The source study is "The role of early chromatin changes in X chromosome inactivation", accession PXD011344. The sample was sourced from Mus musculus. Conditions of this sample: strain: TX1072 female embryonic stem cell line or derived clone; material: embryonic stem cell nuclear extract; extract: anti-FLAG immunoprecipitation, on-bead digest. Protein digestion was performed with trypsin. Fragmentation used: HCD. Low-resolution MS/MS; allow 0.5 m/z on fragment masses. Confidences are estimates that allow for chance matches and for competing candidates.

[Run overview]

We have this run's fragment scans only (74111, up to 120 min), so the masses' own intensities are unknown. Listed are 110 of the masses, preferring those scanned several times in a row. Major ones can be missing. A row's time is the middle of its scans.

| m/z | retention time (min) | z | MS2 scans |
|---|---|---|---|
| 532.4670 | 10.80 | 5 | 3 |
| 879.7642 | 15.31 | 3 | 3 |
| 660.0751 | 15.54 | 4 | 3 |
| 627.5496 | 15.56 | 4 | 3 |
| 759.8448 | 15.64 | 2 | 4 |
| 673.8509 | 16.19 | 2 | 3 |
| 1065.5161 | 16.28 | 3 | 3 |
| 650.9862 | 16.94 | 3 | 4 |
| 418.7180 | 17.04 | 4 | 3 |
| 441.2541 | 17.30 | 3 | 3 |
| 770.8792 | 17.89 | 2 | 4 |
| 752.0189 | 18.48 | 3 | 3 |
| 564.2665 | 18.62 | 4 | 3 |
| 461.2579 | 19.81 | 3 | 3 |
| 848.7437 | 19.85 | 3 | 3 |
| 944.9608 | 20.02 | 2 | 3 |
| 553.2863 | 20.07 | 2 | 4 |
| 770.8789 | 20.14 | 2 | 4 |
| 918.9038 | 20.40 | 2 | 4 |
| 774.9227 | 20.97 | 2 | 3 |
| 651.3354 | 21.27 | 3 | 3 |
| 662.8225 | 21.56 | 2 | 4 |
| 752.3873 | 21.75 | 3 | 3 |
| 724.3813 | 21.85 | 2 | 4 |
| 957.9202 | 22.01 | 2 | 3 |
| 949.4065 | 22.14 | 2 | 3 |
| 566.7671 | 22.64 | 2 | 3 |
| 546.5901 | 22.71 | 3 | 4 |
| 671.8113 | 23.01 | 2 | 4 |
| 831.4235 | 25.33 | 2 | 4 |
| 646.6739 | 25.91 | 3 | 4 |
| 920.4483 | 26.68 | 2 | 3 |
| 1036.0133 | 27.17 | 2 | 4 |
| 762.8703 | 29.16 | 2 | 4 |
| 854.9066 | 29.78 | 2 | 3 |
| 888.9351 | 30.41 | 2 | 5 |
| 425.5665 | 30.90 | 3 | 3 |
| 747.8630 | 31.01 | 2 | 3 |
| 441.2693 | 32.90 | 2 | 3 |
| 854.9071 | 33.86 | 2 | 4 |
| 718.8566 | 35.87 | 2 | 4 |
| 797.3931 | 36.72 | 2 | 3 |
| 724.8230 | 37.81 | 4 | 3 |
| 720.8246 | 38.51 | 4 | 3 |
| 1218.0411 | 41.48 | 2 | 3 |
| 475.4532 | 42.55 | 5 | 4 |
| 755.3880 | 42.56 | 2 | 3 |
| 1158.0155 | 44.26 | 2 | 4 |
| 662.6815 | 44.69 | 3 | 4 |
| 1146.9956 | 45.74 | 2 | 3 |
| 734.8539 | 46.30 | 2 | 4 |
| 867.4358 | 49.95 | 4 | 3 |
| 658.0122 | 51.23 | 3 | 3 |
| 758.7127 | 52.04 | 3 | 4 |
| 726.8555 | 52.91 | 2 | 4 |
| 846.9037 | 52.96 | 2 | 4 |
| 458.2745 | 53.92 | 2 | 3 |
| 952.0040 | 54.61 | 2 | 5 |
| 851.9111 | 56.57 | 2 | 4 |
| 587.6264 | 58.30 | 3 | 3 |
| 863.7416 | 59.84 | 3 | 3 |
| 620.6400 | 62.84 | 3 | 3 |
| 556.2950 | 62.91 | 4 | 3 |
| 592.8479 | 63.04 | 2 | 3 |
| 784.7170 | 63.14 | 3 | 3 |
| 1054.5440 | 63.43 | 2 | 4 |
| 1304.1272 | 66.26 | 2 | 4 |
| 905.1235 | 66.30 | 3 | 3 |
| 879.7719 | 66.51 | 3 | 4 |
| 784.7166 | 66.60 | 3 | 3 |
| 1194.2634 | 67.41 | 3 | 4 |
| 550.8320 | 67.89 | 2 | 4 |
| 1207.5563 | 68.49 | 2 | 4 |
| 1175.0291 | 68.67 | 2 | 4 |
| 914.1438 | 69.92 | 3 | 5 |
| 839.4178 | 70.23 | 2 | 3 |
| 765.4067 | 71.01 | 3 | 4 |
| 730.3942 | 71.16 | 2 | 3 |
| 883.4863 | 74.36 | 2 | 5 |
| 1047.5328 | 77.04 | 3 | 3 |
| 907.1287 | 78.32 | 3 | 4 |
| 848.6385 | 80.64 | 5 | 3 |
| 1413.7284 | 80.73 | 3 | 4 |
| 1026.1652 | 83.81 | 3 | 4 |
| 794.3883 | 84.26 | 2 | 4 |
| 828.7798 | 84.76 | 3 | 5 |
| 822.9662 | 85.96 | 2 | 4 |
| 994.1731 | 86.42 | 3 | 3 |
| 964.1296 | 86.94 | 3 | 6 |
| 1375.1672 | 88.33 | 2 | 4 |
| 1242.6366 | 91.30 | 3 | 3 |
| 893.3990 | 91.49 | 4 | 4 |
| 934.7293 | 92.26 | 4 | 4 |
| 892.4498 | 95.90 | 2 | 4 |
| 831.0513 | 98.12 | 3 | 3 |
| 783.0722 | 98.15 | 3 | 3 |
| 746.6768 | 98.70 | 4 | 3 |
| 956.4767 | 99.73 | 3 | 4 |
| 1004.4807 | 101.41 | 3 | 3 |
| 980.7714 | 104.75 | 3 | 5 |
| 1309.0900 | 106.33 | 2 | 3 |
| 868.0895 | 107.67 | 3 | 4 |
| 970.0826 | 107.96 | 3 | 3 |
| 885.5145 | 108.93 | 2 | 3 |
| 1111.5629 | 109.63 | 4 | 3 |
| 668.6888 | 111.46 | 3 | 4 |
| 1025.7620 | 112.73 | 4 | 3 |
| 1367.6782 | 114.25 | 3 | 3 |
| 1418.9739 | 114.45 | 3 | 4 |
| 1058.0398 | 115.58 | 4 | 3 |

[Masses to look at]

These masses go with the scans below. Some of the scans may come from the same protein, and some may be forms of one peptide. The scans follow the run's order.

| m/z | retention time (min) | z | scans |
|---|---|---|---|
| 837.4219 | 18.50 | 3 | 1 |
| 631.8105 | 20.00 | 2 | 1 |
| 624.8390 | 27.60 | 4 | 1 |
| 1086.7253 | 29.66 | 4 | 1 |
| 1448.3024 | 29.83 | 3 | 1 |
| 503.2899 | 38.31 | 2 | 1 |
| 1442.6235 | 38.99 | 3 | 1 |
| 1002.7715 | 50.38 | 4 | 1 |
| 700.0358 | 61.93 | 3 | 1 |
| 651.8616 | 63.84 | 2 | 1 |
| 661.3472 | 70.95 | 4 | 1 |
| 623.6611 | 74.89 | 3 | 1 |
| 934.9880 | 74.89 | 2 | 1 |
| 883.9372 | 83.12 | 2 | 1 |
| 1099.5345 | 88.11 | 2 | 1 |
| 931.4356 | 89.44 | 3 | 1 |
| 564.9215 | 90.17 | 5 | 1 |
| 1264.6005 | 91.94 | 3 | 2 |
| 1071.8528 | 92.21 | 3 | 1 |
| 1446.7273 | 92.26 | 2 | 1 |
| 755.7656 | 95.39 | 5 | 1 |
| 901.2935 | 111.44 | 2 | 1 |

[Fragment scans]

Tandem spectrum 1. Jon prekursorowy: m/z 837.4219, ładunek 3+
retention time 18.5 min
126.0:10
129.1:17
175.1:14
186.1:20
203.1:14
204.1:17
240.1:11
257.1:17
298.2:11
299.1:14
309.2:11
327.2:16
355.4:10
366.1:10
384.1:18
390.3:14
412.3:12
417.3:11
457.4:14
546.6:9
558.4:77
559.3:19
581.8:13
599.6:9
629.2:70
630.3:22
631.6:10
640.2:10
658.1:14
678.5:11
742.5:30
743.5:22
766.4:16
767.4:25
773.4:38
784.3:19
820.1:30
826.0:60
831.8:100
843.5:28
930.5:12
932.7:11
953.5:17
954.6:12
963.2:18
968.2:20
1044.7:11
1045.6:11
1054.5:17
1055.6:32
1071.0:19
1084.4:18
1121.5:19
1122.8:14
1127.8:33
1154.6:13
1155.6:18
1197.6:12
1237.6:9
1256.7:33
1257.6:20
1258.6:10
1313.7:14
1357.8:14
Fragment assignments: 558.4 -> y5 | 742.5 -> y7 +LA | 843.5 -> y8 +T | 930.5 -> y9 +S | 1256.7 -> y12 +PDN | 1313.7 -> y13 +G | 1055.6 -> y21²⁺ | 1127.8 -> y23²⁺ +SG | 186.1 -> b2 +QG | 257.1 -> b3 +A | 784.3 -> b9 | 1197.6 -> b13 | 599.6 -> b13²⁺ | 240.1 -> b3-NH3 | 327.2 -> b4-NH3 | 384.1 -> b5-NH3 | 766.4 -> b9-H2O | 767.4 -> b9-NH3 | 1237.6 -> b14-NH3 | 932.7 -> b20-H2O²⁺ | 129.1 -> y1-H2O or b3²⁺ | 629.2 -> y6 or y12²⁺ | 831.8 -> precursor-H2O³⁺ | 559.3 -> y5 iso1 | 1257.6 -> y12 iso1
Rank 1: QGASGPSKAPQTSGPDNSTLAPSNLK [confident]

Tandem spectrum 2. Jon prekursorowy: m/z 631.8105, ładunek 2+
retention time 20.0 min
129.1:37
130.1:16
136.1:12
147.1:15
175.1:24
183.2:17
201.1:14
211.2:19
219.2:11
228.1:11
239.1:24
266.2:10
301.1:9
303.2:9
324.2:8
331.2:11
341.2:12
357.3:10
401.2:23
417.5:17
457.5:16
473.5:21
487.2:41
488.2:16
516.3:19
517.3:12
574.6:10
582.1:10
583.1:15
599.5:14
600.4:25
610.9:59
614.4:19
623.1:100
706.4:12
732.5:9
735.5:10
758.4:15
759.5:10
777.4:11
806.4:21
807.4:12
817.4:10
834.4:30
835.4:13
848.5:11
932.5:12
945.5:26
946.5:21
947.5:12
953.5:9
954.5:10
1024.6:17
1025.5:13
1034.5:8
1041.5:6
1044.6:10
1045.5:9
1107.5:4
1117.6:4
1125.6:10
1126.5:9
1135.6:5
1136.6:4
Fragment assignments: 147.1 -> y1 +K | 487.2 -> y4 +PNE | 735.5 -> y6 +TF | 806.4 -> y7 +A | 953.5 -> y8 +F | 1024.6 -> y9 +A | 1125.6 -> y10 +T | 239.1 -> b2 +HT | 129.1 -> y1-H2O | 1107.5 -> y10-H2O | 758.4 -> b7-H2O | 211.2 -> a2 | 623.1 -> precursor-H2O²⁺ | 488.2 -> y4 iso1 | 759.5 -> b7-H2O iso1 | 807.4 -> y7 iso1 | 1025.5 -> y9 iso1 | 1126.5 -> y10 iso1
Rank 1: HTAFATFPNEK [probable]

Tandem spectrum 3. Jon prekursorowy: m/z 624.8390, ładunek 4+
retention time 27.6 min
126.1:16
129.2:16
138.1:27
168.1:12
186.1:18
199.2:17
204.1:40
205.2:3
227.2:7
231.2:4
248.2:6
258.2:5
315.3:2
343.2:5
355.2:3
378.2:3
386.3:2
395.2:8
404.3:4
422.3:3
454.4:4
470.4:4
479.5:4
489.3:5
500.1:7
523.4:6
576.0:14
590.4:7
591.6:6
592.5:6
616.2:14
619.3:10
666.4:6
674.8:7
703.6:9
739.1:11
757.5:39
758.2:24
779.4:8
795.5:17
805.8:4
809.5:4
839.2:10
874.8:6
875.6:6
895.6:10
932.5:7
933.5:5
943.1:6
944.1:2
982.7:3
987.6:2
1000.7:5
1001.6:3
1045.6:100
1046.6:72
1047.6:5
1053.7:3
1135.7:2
Fragment assignments: 404.3 -> y3 +TQR | 757.5 -> y15²⁺ | 343.2 -> b3 +SRV | 895.6 -> b8 | 1053.7 -> b10 +SA | 386.3 -> y3-H2O | 227.2 -> b2-NH3 | 315.3 -> a3
Rank 1: SRVVPRLSSAAAVVGLEACPETQR [probable]

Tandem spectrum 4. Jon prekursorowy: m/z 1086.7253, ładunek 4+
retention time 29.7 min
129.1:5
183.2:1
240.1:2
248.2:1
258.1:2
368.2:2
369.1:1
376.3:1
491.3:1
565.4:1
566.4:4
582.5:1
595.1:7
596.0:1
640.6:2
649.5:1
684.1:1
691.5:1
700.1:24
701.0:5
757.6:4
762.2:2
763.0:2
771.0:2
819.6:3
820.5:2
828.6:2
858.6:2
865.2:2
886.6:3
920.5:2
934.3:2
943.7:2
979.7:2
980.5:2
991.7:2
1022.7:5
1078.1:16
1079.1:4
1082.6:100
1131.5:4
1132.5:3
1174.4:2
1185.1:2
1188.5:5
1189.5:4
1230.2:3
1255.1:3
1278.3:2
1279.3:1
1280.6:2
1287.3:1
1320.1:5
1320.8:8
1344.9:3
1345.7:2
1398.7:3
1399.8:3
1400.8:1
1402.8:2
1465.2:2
Fragment assignments: 1131.5 -> y9 | 566.4 -> y9²⁺ | 1188.5 -> y10 +G | 595.1 -> y10²⁺ | 1398.7 -> y12 +PL | 700.1 -> y12²⁺ | 757.6 -> y13²⁺ +D | 886.6 -> y15²⁺ +EE | 1230.2 -> y22²⁺ | 1344.9 -> y24²⁺ +TQ | 1320.1 -> y37³⁺ | 771.0 -> b15²⁺ | 129.1 -> y1-H2O | 368.2 -> b3-H2O | 1132.5 -> y9 iso1 | 1189.5 -> y10 iso1 | 1399.8 -> y12 iso1
Rank 1: QEKPVNGEDKGDSGVDTQNSEGNADEEDPLGPNCYYDKTK isolated at M+1 [likely]

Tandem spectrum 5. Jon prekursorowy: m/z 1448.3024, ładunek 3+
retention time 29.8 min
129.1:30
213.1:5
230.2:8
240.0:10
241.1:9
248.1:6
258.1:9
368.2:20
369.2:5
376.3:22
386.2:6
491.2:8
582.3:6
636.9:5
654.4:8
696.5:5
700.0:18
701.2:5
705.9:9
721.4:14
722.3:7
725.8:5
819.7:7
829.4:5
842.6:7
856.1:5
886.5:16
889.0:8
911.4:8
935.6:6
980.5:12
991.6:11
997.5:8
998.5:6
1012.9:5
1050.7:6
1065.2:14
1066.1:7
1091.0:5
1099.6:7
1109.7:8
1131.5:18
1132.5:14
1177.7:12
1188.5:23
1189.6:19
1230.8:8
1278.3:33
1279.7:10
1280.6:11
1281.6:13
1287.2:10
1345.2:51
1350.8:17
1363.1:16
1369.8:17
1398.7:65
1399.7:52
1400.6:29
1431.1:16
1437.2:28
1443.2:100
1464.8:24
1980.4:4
Fragment assignments: 248.1 -> y2 +TK | 376.3 -> y3 +K | 491.2 -> y4 +D | 654.4 -> y5 +Y | 1131.5 -> y9 | 1188.5 -> y10 +G | 1398.7 -> y12 +PL | 700.0 -> y12²⁺ | 886.5 -> y15²⁺ +EED | 1065.2 -> y19²⁺ | 258.1 -> b2 +QE | 386.2 -> b3 +K | 582.3 -> b5 +PV | 696.5 -> b6 +N | 997.5 -> b9 +GED | 721.4 -> b14²⁺ | 129.1 -> y1-H2O | 240.0 -> b2-H2O | 368.2 -> b3-H2O | 980.5 -> b9-NH3 | 1279.7 -> b12-H2O | 1280.6 -> b12-NH3 | 1132.5 -> y9 iso1 | 1189.6 -> y10 iso1 | 1399.7 -> y12 iso1
Rank 1: QEKPVNGEDKGDSGVDTQNSEGNADEEDPLGPNCYYDKTK [probable]

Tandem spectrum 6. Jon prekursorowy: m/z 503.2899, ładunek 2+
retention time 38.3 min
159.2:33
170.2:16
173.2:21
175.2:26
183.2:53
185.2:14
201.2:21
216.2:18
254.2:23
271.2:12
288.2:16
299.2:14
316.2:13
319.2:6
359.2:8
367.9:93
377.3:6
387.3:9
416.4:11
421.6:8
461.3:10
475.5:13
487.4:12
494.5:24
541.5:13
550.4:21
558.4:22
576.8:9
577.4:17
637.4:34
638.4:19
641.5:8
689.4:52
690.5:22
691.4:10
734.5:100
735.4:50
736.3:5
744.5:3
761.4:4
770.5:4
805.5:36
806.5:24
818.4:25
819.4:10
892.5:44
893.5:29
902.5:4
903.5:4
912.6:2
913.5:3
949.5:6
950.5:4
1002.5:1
Fragment assignments: 175.2 -> y1 +R | 387.3 -> y3 +LV | 550.4 -> y4 +Y | 637.4 -> y5 +S | 319.2 -> y5²⁺ | 734.5 -> y6 +P | 367.9 -> y6²⁺ | 805.5 -> y7 +A | 892.5 -> y8 +S | 201.2 -> b2 +LS | 183.2 -> b2-H2O | 254.2 -> b3-H2O | 173.2 -> a2 | 494.5 -> precursor-H2O²⁺ | 735.4 -> y6 iso1 | 806.5 -> y7 iso1 | 893.5 -> y8 iso1
Rank 1: LSAPSYLVR [confident]

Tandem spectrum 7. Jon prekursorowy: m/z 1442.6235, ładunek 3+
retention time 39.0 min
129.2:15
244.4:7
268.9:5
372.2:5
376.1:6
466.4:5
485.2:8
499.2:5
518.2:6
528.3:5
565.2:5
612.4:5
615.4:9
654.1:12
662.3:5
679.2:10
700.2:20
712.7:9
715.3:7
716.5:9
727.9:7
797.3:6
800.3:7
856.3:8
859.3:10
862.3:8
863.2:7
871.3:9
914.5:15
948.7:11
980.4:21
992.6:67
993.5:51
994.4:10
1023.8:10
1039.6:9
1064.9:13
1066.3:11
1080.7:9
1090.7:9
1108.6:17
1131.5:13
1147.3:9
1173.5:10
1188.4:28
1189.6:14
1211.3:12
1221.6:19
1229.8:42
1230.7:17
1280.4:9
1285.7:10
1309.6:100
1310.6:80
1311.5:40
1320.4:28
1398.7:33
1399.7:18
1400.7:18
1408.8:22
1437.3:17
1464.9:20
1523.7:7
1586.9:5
Against scan 5, this peptide measures about 17.04 Da lighter. Recurring here: that scan's y3, y5, y9, y10, y12, y12²⁺ and y19²⁺. Moved by the same mass, divided by the ion's charge: scan 5's b5 to 565.2, b6 to 679.2, b9 to 980.4, b14²⁺ to 712.7.
Fragment assignments: 376.1 -> y3 +KTK | 654.1 -> y5 +YD | 1131.5 -> y9 | 1188.4 -> y10 +G | 1398.7 -> y12 +PL | 700.2 -> y12²⁺ | 1064.9 -> y19²⁺ | 1229.8 -> y22²⁺ +NSE | 466.4 -> b4 | 565.2 -> b5 +V | 679.2 -> b6 +N | 980.4 -> b9 +GED | 1108.6 -> b10 +K | 1280.4 -> b12 +GD | 712.7 -> b14²⁺ +SG | 1464.9 -> b28²⁺ | 129.2 -> y1-H2O | 800.3 -> y6-NH3 | 662.3 -> b6-NH3 | 1189.6 -> y10 iso1 | 1399.7 -> y12 iso1
Rank 1: [Gln->pyro-Glu]-QEKPVNGEDKGDSGVDTQNSEGNADEEDPLGPNCYYDKTK [probable]

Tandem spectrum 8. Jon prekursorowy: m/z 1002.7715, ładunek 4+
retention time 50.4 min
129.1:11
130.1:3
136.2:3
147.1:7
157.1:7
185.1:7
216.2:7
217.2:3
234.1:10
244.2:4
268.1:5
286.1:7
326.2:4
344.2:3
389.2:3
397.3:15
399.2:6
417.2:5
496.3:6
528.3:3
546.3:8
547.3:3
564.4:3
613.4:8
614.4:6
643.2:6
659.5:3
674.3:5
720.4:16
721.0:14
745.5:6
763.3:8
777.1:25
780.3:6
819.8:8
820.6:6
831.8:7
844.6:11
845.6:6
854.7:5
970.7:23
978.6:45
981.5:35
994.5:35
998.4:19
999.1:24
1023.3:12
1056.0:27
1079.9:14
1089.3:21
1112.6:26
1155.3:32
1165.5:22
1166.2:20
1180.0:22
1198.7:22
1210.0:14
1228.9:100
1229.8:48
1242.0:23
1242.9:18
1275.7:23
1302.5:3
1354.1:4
Fragment assignments: 147.1 -> y1 +K | 1228.9 -> y23²⁺ | 819.8 -> y23³⁺ | 1155.3 -> y33³⁺ | 1242.0 -> y35³⁺ +ME | 1275.7 -> y36³⁺ +T | 185.1 -> b2 +SP | 286.1 -> b3 +T | 417.2 -> b4 +M | 546.3 -> b5 +E | 674.3 -> b6 +Q | 745.5 -> b7 +A | 844.6 -> b8 +V | 1302.5 -> b13 | 720.4 -> b14²⁺ +H | 777.1 -> b15²⁺ +L | 129.1 -> y1-H2O | 344.2 -> y3-H2O | 268.1 -> b3-H2O | 399.2 -> b4-H2O | 528.3 -> b5-H2O | 157.1 -> a2 | 389.2 -> a4 | 1056.0 -> y30³⁺ or y31-H3PO4³⁺ | 1180.0 -> y23-H3PO4²⁺ or y22²⁺ | 978.6 -> precursor-H3PO4⁴⁺ | 998.4 -> precursor-H2O⁴⁺ | 547.3 -> b5 iso1 | 845.6 -> b8 iso1
Rank 1: SPTMEQAVQTASAHLPAPAPVGRRS[Phospho]PVPARPLPPTSQK [unlikely]; else SPTMEQAVQTASAHLPAPAPVGRRSPVPARPLPPTS[Phospho]QK [unlikely]; else SPTMEQAVQTASAHLPAPAPVGRRSPVPARPLPPT[Phospho]SQK [unlikely]

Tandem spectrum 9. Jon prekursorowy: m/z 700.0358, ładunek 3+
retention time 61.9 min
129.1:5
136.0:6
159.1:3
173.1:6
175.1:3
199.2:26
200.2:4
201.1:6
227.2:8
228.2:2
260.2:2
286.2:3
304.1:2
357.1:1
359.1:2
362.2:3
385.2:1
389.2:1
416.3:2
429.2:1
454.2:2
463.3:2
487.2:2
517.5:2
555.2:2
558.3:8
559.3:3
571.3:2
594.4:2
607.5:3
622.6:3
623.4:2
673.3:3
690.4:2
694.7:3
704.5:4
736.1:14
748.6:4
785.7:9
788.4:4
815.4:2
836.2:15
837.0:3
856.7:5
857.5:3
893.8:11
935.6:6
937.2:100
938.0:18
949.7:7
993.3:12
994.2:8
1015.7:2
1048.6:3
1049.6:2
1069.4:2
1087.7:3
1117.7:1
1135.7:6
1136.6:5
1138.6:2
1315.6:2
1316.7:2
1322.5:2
Fragment assignments: 260.2 -> y2 +LK | 788.4 -> y7 | 935.6 -> y8 +F | 1048.6 -> y9 +I | 1135.7 -> y10 +S | 748.6 -> y14²⁺ | 856.7 -> y16²⁺ +TD | 949.7 -> y18²⁺ +GE | 993.3 -> y19²⁺ +S | 201.1 -> b2 +LS | 690.4 -> b7 | 129.1 -> y1-H2O | 173.1 -> a2 | 836.2 -> a9 | 1049.6 -> y9 iso1 | 1136.6 -> y10 iso1
Rank 1: LSGETDSSSVSIFTGIKELK [confident]

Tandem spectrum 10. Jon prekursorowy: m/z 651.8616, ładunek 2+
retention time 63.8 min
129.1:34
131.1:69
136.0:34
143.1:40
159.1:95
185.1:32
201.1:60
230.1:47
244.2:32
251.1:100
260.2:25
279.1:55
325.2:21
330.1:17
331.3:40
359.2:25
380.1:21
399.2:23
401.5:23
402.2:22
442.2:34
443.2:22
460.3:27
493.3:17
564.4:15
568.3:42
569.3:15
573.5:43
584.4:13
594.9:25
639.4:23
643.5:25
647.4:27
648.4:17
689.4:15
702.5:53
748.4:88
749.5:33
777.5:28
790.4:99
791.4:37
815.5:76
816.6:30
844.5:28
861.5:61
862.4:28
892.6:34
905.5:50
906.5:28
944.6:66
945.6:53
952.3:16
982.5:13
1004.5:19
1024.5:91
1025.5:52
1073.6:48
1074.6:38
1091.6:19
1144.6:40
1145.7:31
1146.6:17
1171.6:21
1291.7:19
Fragment assignments: 260.2 -> y2 +LK | 460.3 -> y4 +TV | 573.5 -> y5 +L | 702.5 -> y6 +E | 815.5 -> y7 +L | 944.6 -> y8 +E | 1073.6 -> y9 +E | 1144.6 -> y10 +A | 159.1 -> b2 +SA | 230.1 -> b3 +A | 129.1 -> y1-H2O | 399.2 -> y7-H2O²⁺ | 131.1 -> a2 | 359.2 -> b4 or y3 | 816.6 -> y7 iso1 | 1074.6 -> y9 iso1 | 1145.7 -> y10 iso1
Rank 1: SAAEELELTVLK [confident]

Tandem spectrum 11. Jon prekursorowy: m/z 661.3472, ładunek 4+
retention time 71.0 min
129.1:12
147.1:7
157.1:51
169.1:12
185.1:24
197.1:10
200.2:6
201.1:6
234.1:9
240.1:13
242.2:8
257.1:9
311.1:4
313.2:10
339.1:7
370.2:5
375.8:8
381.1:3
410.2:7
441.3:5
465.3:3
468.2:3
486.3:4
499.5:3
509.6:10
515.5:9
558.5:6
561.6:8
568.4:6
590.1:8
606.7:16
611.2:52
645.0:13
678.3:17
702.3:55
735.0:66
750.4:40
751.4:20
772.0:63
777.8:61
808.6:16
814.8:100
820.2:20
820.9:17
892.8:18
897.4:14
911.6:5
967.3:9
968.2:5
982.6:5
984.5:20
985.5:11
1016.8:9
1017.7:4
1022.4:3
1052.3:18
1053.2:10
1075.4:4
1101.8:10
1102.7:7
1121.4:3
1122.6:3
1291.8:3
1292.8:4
Fragment assignments: 147.1 -> y1 +K | 234.1 -> y2 +S | 381.1 -> y3 +F | 468.2 -> y4 +S | 750.4 -> y7 +PAN | 375.8 -> y7²⁺ | 897.4 -> y8 +F | 984.5 -> y9 +S | 1121.4 -> y10 +H | 561.6 -> y10²⁺ | 590.1 -> y11²⁺ +G | 1291.8 -> y12 +L | 967.3 -> y17²⁺ | 645.0 -> y17³⁺ | 1016.8 -> y18²⁺ +V | 678.3 -> y18³⁺ | 1052.3 -> y19²⁺ +A | 1101.8 -> y20²⁺ +V | 735.0 -> y20³⁺ | 777.8 -> y21³⁺ +Q | 820.2 -> y22³⁺ +Q | 185.1 -> b2 +AL | 313.2 -> b3 +Q | 441.3 -> b4 +Q | 611.2 -> b6 +VA | 129.1 -> y1-H2O | 1122.6 -> b21-H2O²⁺ | 157.1 -> a2 | 751.4 -> y7 iso1 | 985.5 -> y9 iso1
Rank 1: ALQQVAVQLRDELGHSFPANSFSK [confident]

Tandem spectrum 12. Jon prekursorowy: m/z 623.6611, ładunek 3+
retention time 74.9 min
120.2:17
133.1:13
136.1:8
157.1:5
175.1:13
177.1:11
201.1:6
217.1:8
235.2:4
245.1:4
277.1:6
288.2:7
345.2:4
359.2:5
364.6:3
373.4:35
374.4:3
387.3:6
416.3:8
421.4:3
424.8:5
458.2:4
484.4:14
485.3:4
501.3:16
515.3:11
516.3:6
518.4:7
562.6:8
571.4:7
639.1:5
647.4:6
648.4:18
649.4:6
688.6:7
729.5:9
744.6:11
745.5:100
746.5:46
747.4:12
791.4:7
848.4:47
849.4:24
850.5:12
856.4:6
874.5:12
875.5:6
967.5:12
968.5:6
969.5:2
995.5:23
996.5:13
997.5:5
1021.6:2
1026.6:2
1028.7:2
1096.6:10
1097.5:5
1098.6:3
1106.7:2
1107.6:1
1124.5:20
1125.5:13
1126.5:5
Fragment assignments: 175.1 -> y1 +R | 288.2 -> y2 +L | 387.3 -> y3 +V | 501.3 -> y4 +N | 648.4 -> y5 +F | 745.5 -> y6 +P | 373.4 -> y6²⁺ | 874.5 -> y7 +E | 1021.6 -> y8 +F | 484.4 -> b4 | 647.4 -> b5 +Y | 848.4 -> b8 +SGG | 424.8 -> b8²⁺ | 995.5 -> b9 +F | 1124.5 -> b10 +E | 157.1 -> y1-H2O | 856.4 -> y7-H2O | 967.5 -> a9 | 120.2 -> immonium F | 136.1 -> immonium Y | 485.3 -> b4 iso1 | 649.4 -> y5 iso1 | 746.5 -> y6 iso1 | 849.4 -> b8 iso1 | 875.5 -> y7 iso1 | 996.5 -> b9 iso1 | 1125.5 -> b10 iso1
Rank 1: LRVDYSGGFEPFNVLR [confident]

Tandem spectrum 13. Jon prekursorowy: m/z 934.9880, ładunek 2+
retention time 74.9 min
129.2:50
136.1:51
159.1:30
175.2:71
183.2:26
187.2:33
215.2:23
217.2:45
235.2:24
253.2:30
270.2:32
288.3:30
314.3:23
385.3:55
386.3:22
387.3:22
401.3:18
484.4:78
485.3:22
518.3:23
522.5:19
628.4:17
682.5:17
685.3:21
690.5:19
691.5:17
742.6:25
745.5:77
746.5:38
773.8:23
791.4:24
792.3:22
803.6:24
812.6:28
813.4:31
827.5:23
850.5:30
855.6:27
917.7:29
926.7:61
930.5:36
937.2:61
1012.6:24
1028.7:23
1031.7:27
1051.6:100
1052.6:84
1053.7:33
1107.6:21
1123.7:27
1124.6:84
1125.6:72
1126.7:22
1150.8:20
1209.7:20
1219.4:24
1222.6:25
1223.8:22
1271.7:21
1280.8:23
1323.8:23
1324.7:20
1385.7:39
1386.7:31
The same neutral mass as scan 12, in a different charge state and at about the same time. The peaks in common include that scan's b4, b10, y1, y2, y3 and y6.
Fragment assignments: 175.2 -> y1 +R | 288.3 -> y2 +L | 387.3 -> y3 +V | 745.5 -> y6 +PFN | 1222.6 -> y11 | 1385.7 -> y12 +Y | 270.2 -> b2 +LR | 484.4 -> b4 +VD | 791.4 -> b7 +YSG | 1124.6 -> b10 +GFE | 253.2 -> b2-NH3 | 1107.6 -> b10-NH3 | 136.1 -> immonium Y | 485.3 -> b4 iso1 | 746.5 -> y6 iso1 | 1125.6 -> b10 iso1 | 1223.8 -> y11 iso1 | 1386.7 -> y12 iso1
Rank 1: LRVDYSGGFEPFNVLR [confident]

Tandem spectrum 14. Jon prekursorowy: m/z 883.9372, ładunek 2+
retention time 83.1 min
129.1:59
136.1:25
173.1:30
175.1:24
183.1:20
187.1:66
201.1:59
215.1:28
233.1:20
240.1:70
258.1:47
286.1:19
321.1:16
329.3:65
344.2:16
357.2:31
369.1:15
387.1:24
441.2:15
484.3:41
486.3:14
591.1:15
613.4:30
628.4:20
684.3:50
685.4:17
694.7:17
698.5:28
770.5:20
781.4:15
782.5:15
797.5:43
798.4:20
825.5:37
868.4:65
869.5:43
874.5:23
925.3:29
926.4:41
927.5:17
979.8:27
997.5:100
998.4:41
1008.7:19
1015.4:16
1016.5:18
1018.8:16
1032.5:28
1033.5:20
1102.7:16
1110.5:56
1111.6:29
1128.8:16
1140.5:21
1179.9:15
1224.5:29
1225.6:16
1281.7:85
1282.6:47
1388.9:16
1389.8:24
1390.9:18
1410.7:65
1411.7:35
Fragment assignments: 321.1 -> y3 +ACK | 484.3 -> y4 +Y | 613.4 -> y5 +E | 684.3 -> y6 +A | 797.5 -> y7 +L | 868.4 -> y8 +A | 997.5 -> y9 +E | 1110.5 -> y10 +L | 1224.5 -> y11 +N | 1281.7 -> y12 +G | 1410.7 -> y13 +E | 201.1 -> b2 +VT | 258.1 -> b3 +G | 357.2 -> b4 +V | 486.3 -> b5 +E | 770.5 -> b8 +GNL | 129.1 -> y1-H2O | 233.1 -> y2-NH3 | 183.1 -> b2-H2O | 240.1 -> b3-H2O | 173.1 -> a2 | 329.3 -> a4 | 136.1 -> immonium Y | 685.4 -> y6 iso1 | 798.4 -> y7 iso1 | 869.5 -> y8 iso1 | 998.4 -> y9 iso1 | 1111.6 -> y10 iso1 | 1225.6 -> y11 iso1 | 1282.6 -> y12 iso1 | 1411.7 -> y13 iso1
Rank 1: VTGVEGNLEALAEYACK [confident]

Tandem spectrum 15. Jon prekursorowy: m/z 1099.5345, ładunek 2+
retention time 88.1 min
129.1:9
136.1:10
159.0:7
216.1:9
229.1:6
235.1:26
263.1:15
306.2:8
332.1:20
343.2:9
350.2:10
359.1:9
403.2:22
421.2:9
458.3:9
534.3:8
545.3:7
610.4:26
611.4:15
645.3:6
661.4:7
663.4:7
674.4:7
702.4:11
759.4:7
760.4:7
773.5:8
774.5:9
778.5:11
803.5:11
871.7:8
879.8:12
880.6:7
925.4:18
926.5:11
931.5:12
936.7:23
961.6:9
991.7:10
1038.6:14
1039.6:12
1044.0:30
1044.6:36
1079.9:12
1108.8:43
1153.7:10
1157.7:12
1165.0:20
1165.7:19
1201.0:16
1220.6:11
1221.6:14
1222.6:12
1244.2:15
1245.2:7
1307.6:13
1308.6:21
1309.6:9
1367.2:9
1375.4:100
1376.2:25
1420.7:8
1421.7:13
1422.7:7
Fragment assignments: 359.1 -> y3 +ALR | 545.3 -> y5 +VS | 773.5 -> y7 +DL | 1221.6 -> y11 | 1308.6 -> y12 +S | 1420.7 -> y13-NH3 | 1222.6 -> y11 iso1
Rank 1: KAKESSEESGEFDDLVSALR isolated at M+1 [probable]

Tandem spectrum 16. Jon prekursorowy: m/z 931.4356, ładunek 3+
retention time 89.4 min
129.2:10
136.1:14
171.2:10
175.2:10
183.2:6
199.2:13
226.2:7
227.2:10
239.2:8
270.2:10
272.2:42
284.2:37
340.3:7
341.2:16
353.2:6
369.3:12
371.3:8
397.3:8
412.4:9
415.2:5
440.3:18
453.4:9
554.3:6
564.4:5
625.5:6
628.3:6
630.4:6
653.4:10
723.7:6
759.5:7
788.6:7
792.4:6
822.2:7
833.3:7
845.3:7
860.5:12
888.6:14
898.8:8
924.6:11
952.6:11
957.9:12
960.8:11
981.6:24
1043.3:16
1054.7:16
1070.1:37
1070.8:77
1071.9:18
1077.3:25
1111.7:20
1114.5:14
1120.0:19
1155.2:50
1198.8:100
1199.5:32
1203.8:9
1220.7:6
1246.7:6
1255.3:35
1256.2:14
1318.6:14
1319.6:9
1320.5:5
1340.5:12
Fragment assignments: 175.2 -> y1 +R | 630.4 -> y5 | 759.5 -> y6 +E | 888.6 -> y7 +E | 1318.6 -> y10 +WED | 788.6 -> y12²⁺ +EK | 845.3 -> y13²⁺ +I | 960.8 -> y15²⁺ +CE | 1111.7 -> y18²⁺ +DAD | 1155.2 -> y19²⁺ +S | 1198.8 -> y20²⁺ +S | 1255.3 -> y21²⁺ +L | 1340.5 -> y23²⁺ +GL | 171.2 -> b2 +LG | 284.2 -> b3 +L | 397.3 -> b4 +L | 199.2 -> b4²⁺ | 1203.8 -> b21²⁺ | 1114.5 -> y9-H2O | 822.2 -> b15-H2O²⁺ | 369.3 -> y3-H2O or a4 | 1319.6 -> y10 iso1
Rank 1: LGLLSSDADCEIEKWEDEENEIVR [confident]

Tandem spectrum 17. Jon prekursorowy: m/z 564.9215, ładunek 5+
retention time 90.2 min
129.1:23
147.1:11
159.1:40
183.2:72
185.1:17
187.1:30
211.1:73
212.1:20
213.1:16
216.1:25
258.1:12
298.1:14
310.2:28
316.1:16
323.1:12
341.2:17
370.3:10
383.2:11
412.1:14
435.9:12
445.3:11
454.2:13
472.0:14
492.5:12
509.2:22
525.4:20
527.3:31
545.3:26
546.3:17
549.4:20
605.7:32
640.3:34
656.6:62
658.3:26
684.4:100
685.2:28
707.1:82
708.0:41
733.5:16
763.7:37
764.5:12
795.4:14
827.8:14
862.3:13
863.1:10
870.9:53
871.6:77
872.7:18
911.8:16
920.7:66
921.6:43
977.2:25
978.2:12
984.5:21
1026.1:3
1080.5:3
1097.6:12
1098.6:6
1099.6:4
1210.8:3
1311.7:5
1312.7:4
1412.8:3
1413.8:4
Fragment assignments: 147.1 -> y1 +K | 733.5 -> y6 | 435.9 -> y7²⁺ +H | 984.5 -> y8 +N | 1097.6 -> y9 +I | 549.4 -> y9²⁺ | 1210.8 -> y10 +L | 1311.7 -> y11 +T | 656.6 -> y11²⁺ | 1412.8 -> y12 +T | 707.1 -> y12²⁺ | 472.0 -> y12³⁺ | 763.7 -> y13²⁺ +I | 827.8 -> y14²⁺ +Q | 870.9 -> y15²⁺ +S | 920.7 -> y16²⁺ +V | 977.2 -> y17²⁺ +L | 1026.1 -> y18²⁺ +P | 684.4 -> y18³⁺ | 187.1 -> b2 +SV | 316.1 -> b3 +E | 545.3 -> b5 +QT | 658.3 -> b6 +L | 129.1 -> y1-H2O | 298.1 -> b3-H2O | 527.3 -> b5-H2O | 640.3 -> b6-H2O | 159.1 -> a2 | 1098.6 -> y9 iso1 | 1312.7 -> y11 iso1
Rank 1: SVEQTLLPLVSQITTLINHKDNTKK [confident]

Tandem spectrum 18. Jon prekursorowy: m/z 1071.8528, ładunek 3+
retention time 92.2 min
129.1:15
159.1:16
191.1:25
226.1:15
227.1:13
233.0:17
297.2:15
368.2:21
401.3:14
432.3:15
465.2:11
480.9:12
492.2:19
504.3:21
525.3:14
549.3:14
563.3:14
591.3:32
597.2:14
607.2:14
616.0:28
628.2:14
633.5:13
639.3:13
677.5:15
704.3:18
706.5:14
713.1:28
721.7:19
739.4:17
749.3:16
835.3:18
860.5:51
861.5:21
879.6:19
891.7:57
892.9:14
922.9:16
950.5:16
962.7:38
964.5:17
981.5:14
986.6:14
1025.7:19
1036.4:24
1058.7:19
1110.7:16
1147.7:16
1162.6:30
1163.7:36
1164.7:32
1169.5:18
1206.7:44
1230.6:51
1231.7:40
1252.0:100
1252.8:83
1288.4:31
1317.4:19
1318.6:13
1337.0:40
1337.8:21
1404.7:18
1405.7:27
Fragment assignments: none made
Rank 1: none found

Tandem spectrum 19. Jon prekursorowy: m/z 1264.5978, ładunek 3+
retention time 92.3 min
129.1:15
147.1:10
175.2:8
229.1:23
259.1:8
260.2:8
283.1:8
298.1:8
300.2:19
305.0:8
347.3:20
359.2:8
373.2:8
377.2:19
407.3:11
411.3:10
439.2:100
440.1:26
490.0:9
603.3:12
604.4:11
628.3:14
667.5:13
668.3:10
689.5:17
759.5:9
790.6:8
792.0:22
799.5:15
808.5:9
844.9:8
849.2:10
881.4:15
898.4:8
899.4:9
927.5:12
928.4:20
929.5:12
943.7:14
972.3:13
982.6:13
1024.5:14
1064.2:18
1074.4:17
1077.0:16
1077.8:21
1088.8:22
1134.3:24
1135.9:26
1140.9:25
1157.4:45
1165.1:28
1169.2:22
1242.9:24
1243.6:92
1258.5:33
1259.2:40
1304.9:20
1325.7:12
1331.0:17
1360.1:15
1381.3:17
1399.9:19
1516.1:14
Fragment assignments: 147.1 -> y1 +K | 260.2 -> y2 +L | 407.3 -> y3 +M[Oxidation] | 667.5 -> y5 +FI | 792.0 -> y13²⁺ | 943.7 -> y16²⁺ +GFV | 972.3 -> y17²⁺ +G | 1077.0 -> y19²⁺ +PL | 1399.9 -> y25²⁺ | 229.1 -> b2 +NN | 300.2 -> b3 +A | 603.3 -> b6 +STD | 881.4 -> b8 +YD | 982.6 -> b19²⁺ | 129.1 -> y1-H2O | 283.1 -> b3-NH3 | 359.2 -> a4 | 1165.1 -> y31³⁺ or b22-H2O²⁺ | 1258.5 -> precursor-H2O³⁺
Rank 1: NNASTDYDLSDKSIN[Deamidated]PLGGFVHYGEVTNDFIM[Oxidation]LK [possible]; else NNASTDYDLSDKSINPLGGFVHYGEVTN[Deamidated]DFIM[Oxidation]LK [unlikely]

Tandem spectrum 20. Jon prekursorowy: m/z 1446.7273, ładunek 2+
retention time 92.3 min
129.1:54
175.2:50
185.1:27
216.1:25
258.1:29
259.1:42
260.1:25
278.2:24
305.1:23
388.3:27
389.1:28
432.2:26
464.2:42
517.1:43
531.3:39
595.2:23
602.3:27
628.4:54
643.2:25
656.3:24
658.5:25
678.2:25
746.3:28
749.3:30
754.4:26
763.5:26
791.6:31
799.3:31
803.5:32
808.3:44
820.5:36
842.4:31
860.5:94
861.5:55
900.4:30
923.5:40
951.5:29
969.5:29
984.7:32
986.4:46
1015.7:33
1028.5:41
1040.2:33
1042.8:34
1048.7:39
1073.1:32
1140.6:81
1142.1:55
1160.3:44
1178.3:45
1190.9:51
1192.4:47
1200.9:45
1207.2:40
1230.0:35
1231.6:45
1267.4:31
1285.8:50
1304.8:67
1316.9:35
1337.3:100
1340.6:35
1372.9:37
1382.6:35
Fragment assignments: 175.2 -> y1 +R | 628.4 -> y5 | 842.4 -> y7 +TI | 1340.6 -> y11 | 1316.9 -> y22²⁺ | 389.1 -> b3 +QME | 799.3 -> b7 | 1337.3 -> b11
Rank 1: QMEDGHTLFDYDVRLNDTIQLLVR isolated at M+1 [possible]

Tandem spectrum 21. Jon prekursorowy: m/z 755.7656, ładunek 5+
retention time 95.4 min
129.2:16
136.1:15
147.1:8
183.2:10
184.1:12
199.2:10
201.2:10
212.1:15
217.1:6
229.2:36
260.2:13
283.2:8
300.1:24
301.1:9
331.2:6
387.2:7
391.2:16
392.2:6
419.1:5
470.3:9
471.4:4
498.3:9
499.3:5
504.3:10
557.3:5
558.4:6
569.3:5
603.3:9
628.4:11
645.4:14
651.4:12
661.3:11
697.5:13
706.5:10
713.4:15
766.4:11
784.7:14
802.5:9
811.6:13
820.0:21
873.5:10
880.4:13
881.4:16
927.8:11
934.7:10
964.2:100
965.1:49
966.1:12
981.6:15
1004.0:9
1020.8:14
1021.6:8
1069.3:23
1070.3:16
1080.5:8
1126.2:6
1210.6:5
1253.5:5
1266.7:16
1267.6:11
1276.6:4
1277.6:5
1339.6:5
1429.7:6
Fragment assignments: 147.1 -> y1 +K | 260.2 -> y2 +L | 391.2 -> y3 +M | 504.3 -> y4 +I | 651.4 -> y5 +F | 766.4 -> y6 +D | 880.4 -> y7 +N | 981.6 -> y8 +T | 1080.5 -> y9 +V | 1266.7 -> y11 +GE | 1429.7 -> y12 +Y | 964.2 -> y17²⁺ | 1020.8 -> y18²⁺ +L | 1069.3 -> y19²⁺ +P | 713.4 -> y19³⁺ | 1126.2 -> y20²⁺ +N | 927.8 -> y25³⁺ | 229.2 -> b2 +NN | 300.1 -> b3 +A | 387.2 -> b4 +S | 603.3 -> b6 +TD | 881.4 -> b8 +YD | 706.5 -> b13²⁺ | 820.0 -> b15²⁺ +IN | 129.2 -> y1-H2O | 212.1 -> b2-NH3 | 283.2 -> b3-NH3 | 470.3 -> b5-H2O | 201.2 -> a2 | 1004.0 -> y27³⁺ or b28³⁺ | 136.1 -> immonium Y | 392.2 -> y3 iso1 | 1267.6 -> y11 iso1
Rank 1: NNASTDYDLSDKSINPLGGFVHYGEVTNDFIMLK [confident]

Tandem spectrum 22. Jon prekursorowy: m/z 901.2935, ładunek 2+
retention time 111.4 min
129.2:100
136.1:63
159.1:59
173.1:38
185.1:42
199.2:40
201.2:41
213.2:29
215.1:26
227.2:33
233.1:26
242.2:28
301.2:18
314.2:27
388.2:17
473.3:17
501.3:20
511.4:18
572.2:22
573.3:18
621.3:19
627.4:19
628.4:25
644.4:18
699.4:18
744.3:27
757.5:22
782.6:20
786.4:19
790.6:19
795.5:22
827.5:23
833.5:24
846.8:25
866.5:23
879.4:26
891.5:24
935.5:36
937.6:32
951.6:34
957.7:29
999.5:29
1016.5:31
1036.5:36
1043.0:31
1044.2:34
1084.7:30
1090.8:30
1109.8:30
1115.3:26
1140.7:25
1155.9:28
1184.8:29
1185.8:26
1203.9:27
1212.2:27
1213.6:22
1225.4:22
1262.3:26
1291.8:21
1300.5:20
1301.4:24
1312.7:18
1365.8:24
Fragment assignments: none made
Rank 1: unidentified

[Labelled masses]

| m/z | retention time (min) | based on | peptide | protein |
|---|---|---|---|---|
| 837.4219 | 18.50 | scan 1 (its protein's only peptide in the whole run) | QGASGPSKAPQTSGPDNSTLAPSNLK | Zfp217 (rests on one peptide) |
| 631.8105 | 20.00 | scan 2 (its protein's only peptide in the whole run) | HTAFATFPNEK | Rnpc3 (rests on one peptide) |
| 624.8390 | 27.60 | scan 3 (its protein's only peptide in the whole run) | SRVVPRLSSAAAVVGLEACPETQR | Predicted gene, 21025 (A0ABA7IXD5) (rests on one peptide) |
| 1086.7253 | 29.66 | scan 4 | QEKPVNGEDKGDSGVDTQNSEGNADEEDPLGPNCYYDKTK isolated at M+1 (uncertain) | Lsm14a, if the peptide is right |
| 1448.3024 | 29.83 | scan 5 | QEKPVNGEDKGDSGVDTQNSEGNADEEDPLGPNCYYDKTK | Lsm14a |
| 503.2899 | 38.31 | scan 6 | LSAPSYLVR | Sav1 |
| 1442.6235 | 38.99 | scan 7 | [Gln->pyro-Glu]-QEKPVNGEDKGDSGVDTQNSEGNADEEDPLGPNCYYDKTK | Lsm14a |
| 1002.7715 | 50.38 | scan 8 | SPTMEQAVQTASAHLPAPAPVGRRS[Phospho]PVPARPLPPTSQK (only a guess) | Lsm14a, if the peptide is right |
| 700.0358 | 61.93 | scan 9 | LSGETDSSSVSIFTGIKELK | Ctnnal1 |
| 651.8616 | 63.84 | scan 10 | SAAEELELTVLK | Ctnnal1 |
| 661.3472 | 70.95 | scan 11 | ALQQVAVQLRDELGHSFPANSFSK | Cdk5rap2 |
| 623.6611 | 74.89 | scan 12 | LRVDYSGGFEPFNVLR | Mre11 |
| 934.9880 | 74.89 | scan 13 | LRVDYSGGFEPFNVLR | Mre11 |
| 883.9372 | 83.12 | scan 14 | VTGVEGNLEALAEYACK | Ctnnal1 |
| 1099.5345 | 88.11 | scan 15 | KAKESSEESGEFDDLVSALR isolated at M+1 | Daam1 |
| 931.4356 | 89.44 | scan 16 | LGLLSSDADCEIEKWEDEENEIVR | Ctnnal1 |
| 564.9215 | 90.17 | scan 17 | SVEQTLLPLVSQITTLINHKDNTKK | Ctnnal1 |
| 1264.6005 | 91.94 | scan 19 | NNASTDYDLSDKSIN[Deamidated]PLGGFVHYGEVTNDFIM[Oxidation]LK (uncertain) | Rpl3, if the peptide is right |
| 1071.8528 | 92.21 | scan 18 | unassigned | - |
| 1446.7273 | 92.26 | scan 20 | QMEDGHTLFDYDVRLNDTIQLLVR isolated at M+1 (uncertain) | Uhrf1, if the peptide is right |
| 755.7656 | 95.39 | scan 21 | NNASTDYDLSDKSINPLGGFVHYGEVTNDFIMLK | Rpl3 |
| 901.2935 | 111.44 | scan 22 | unassigned | - |

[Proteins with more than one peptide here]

- Scans 9, 10, 14, 16 and 17: 5 peptides of Alpha-catulin (Ctnnal1, O88327). These scans cover residues 35-59, 280-299, 373-384, 422-438 and 571-594 of its 731 residues.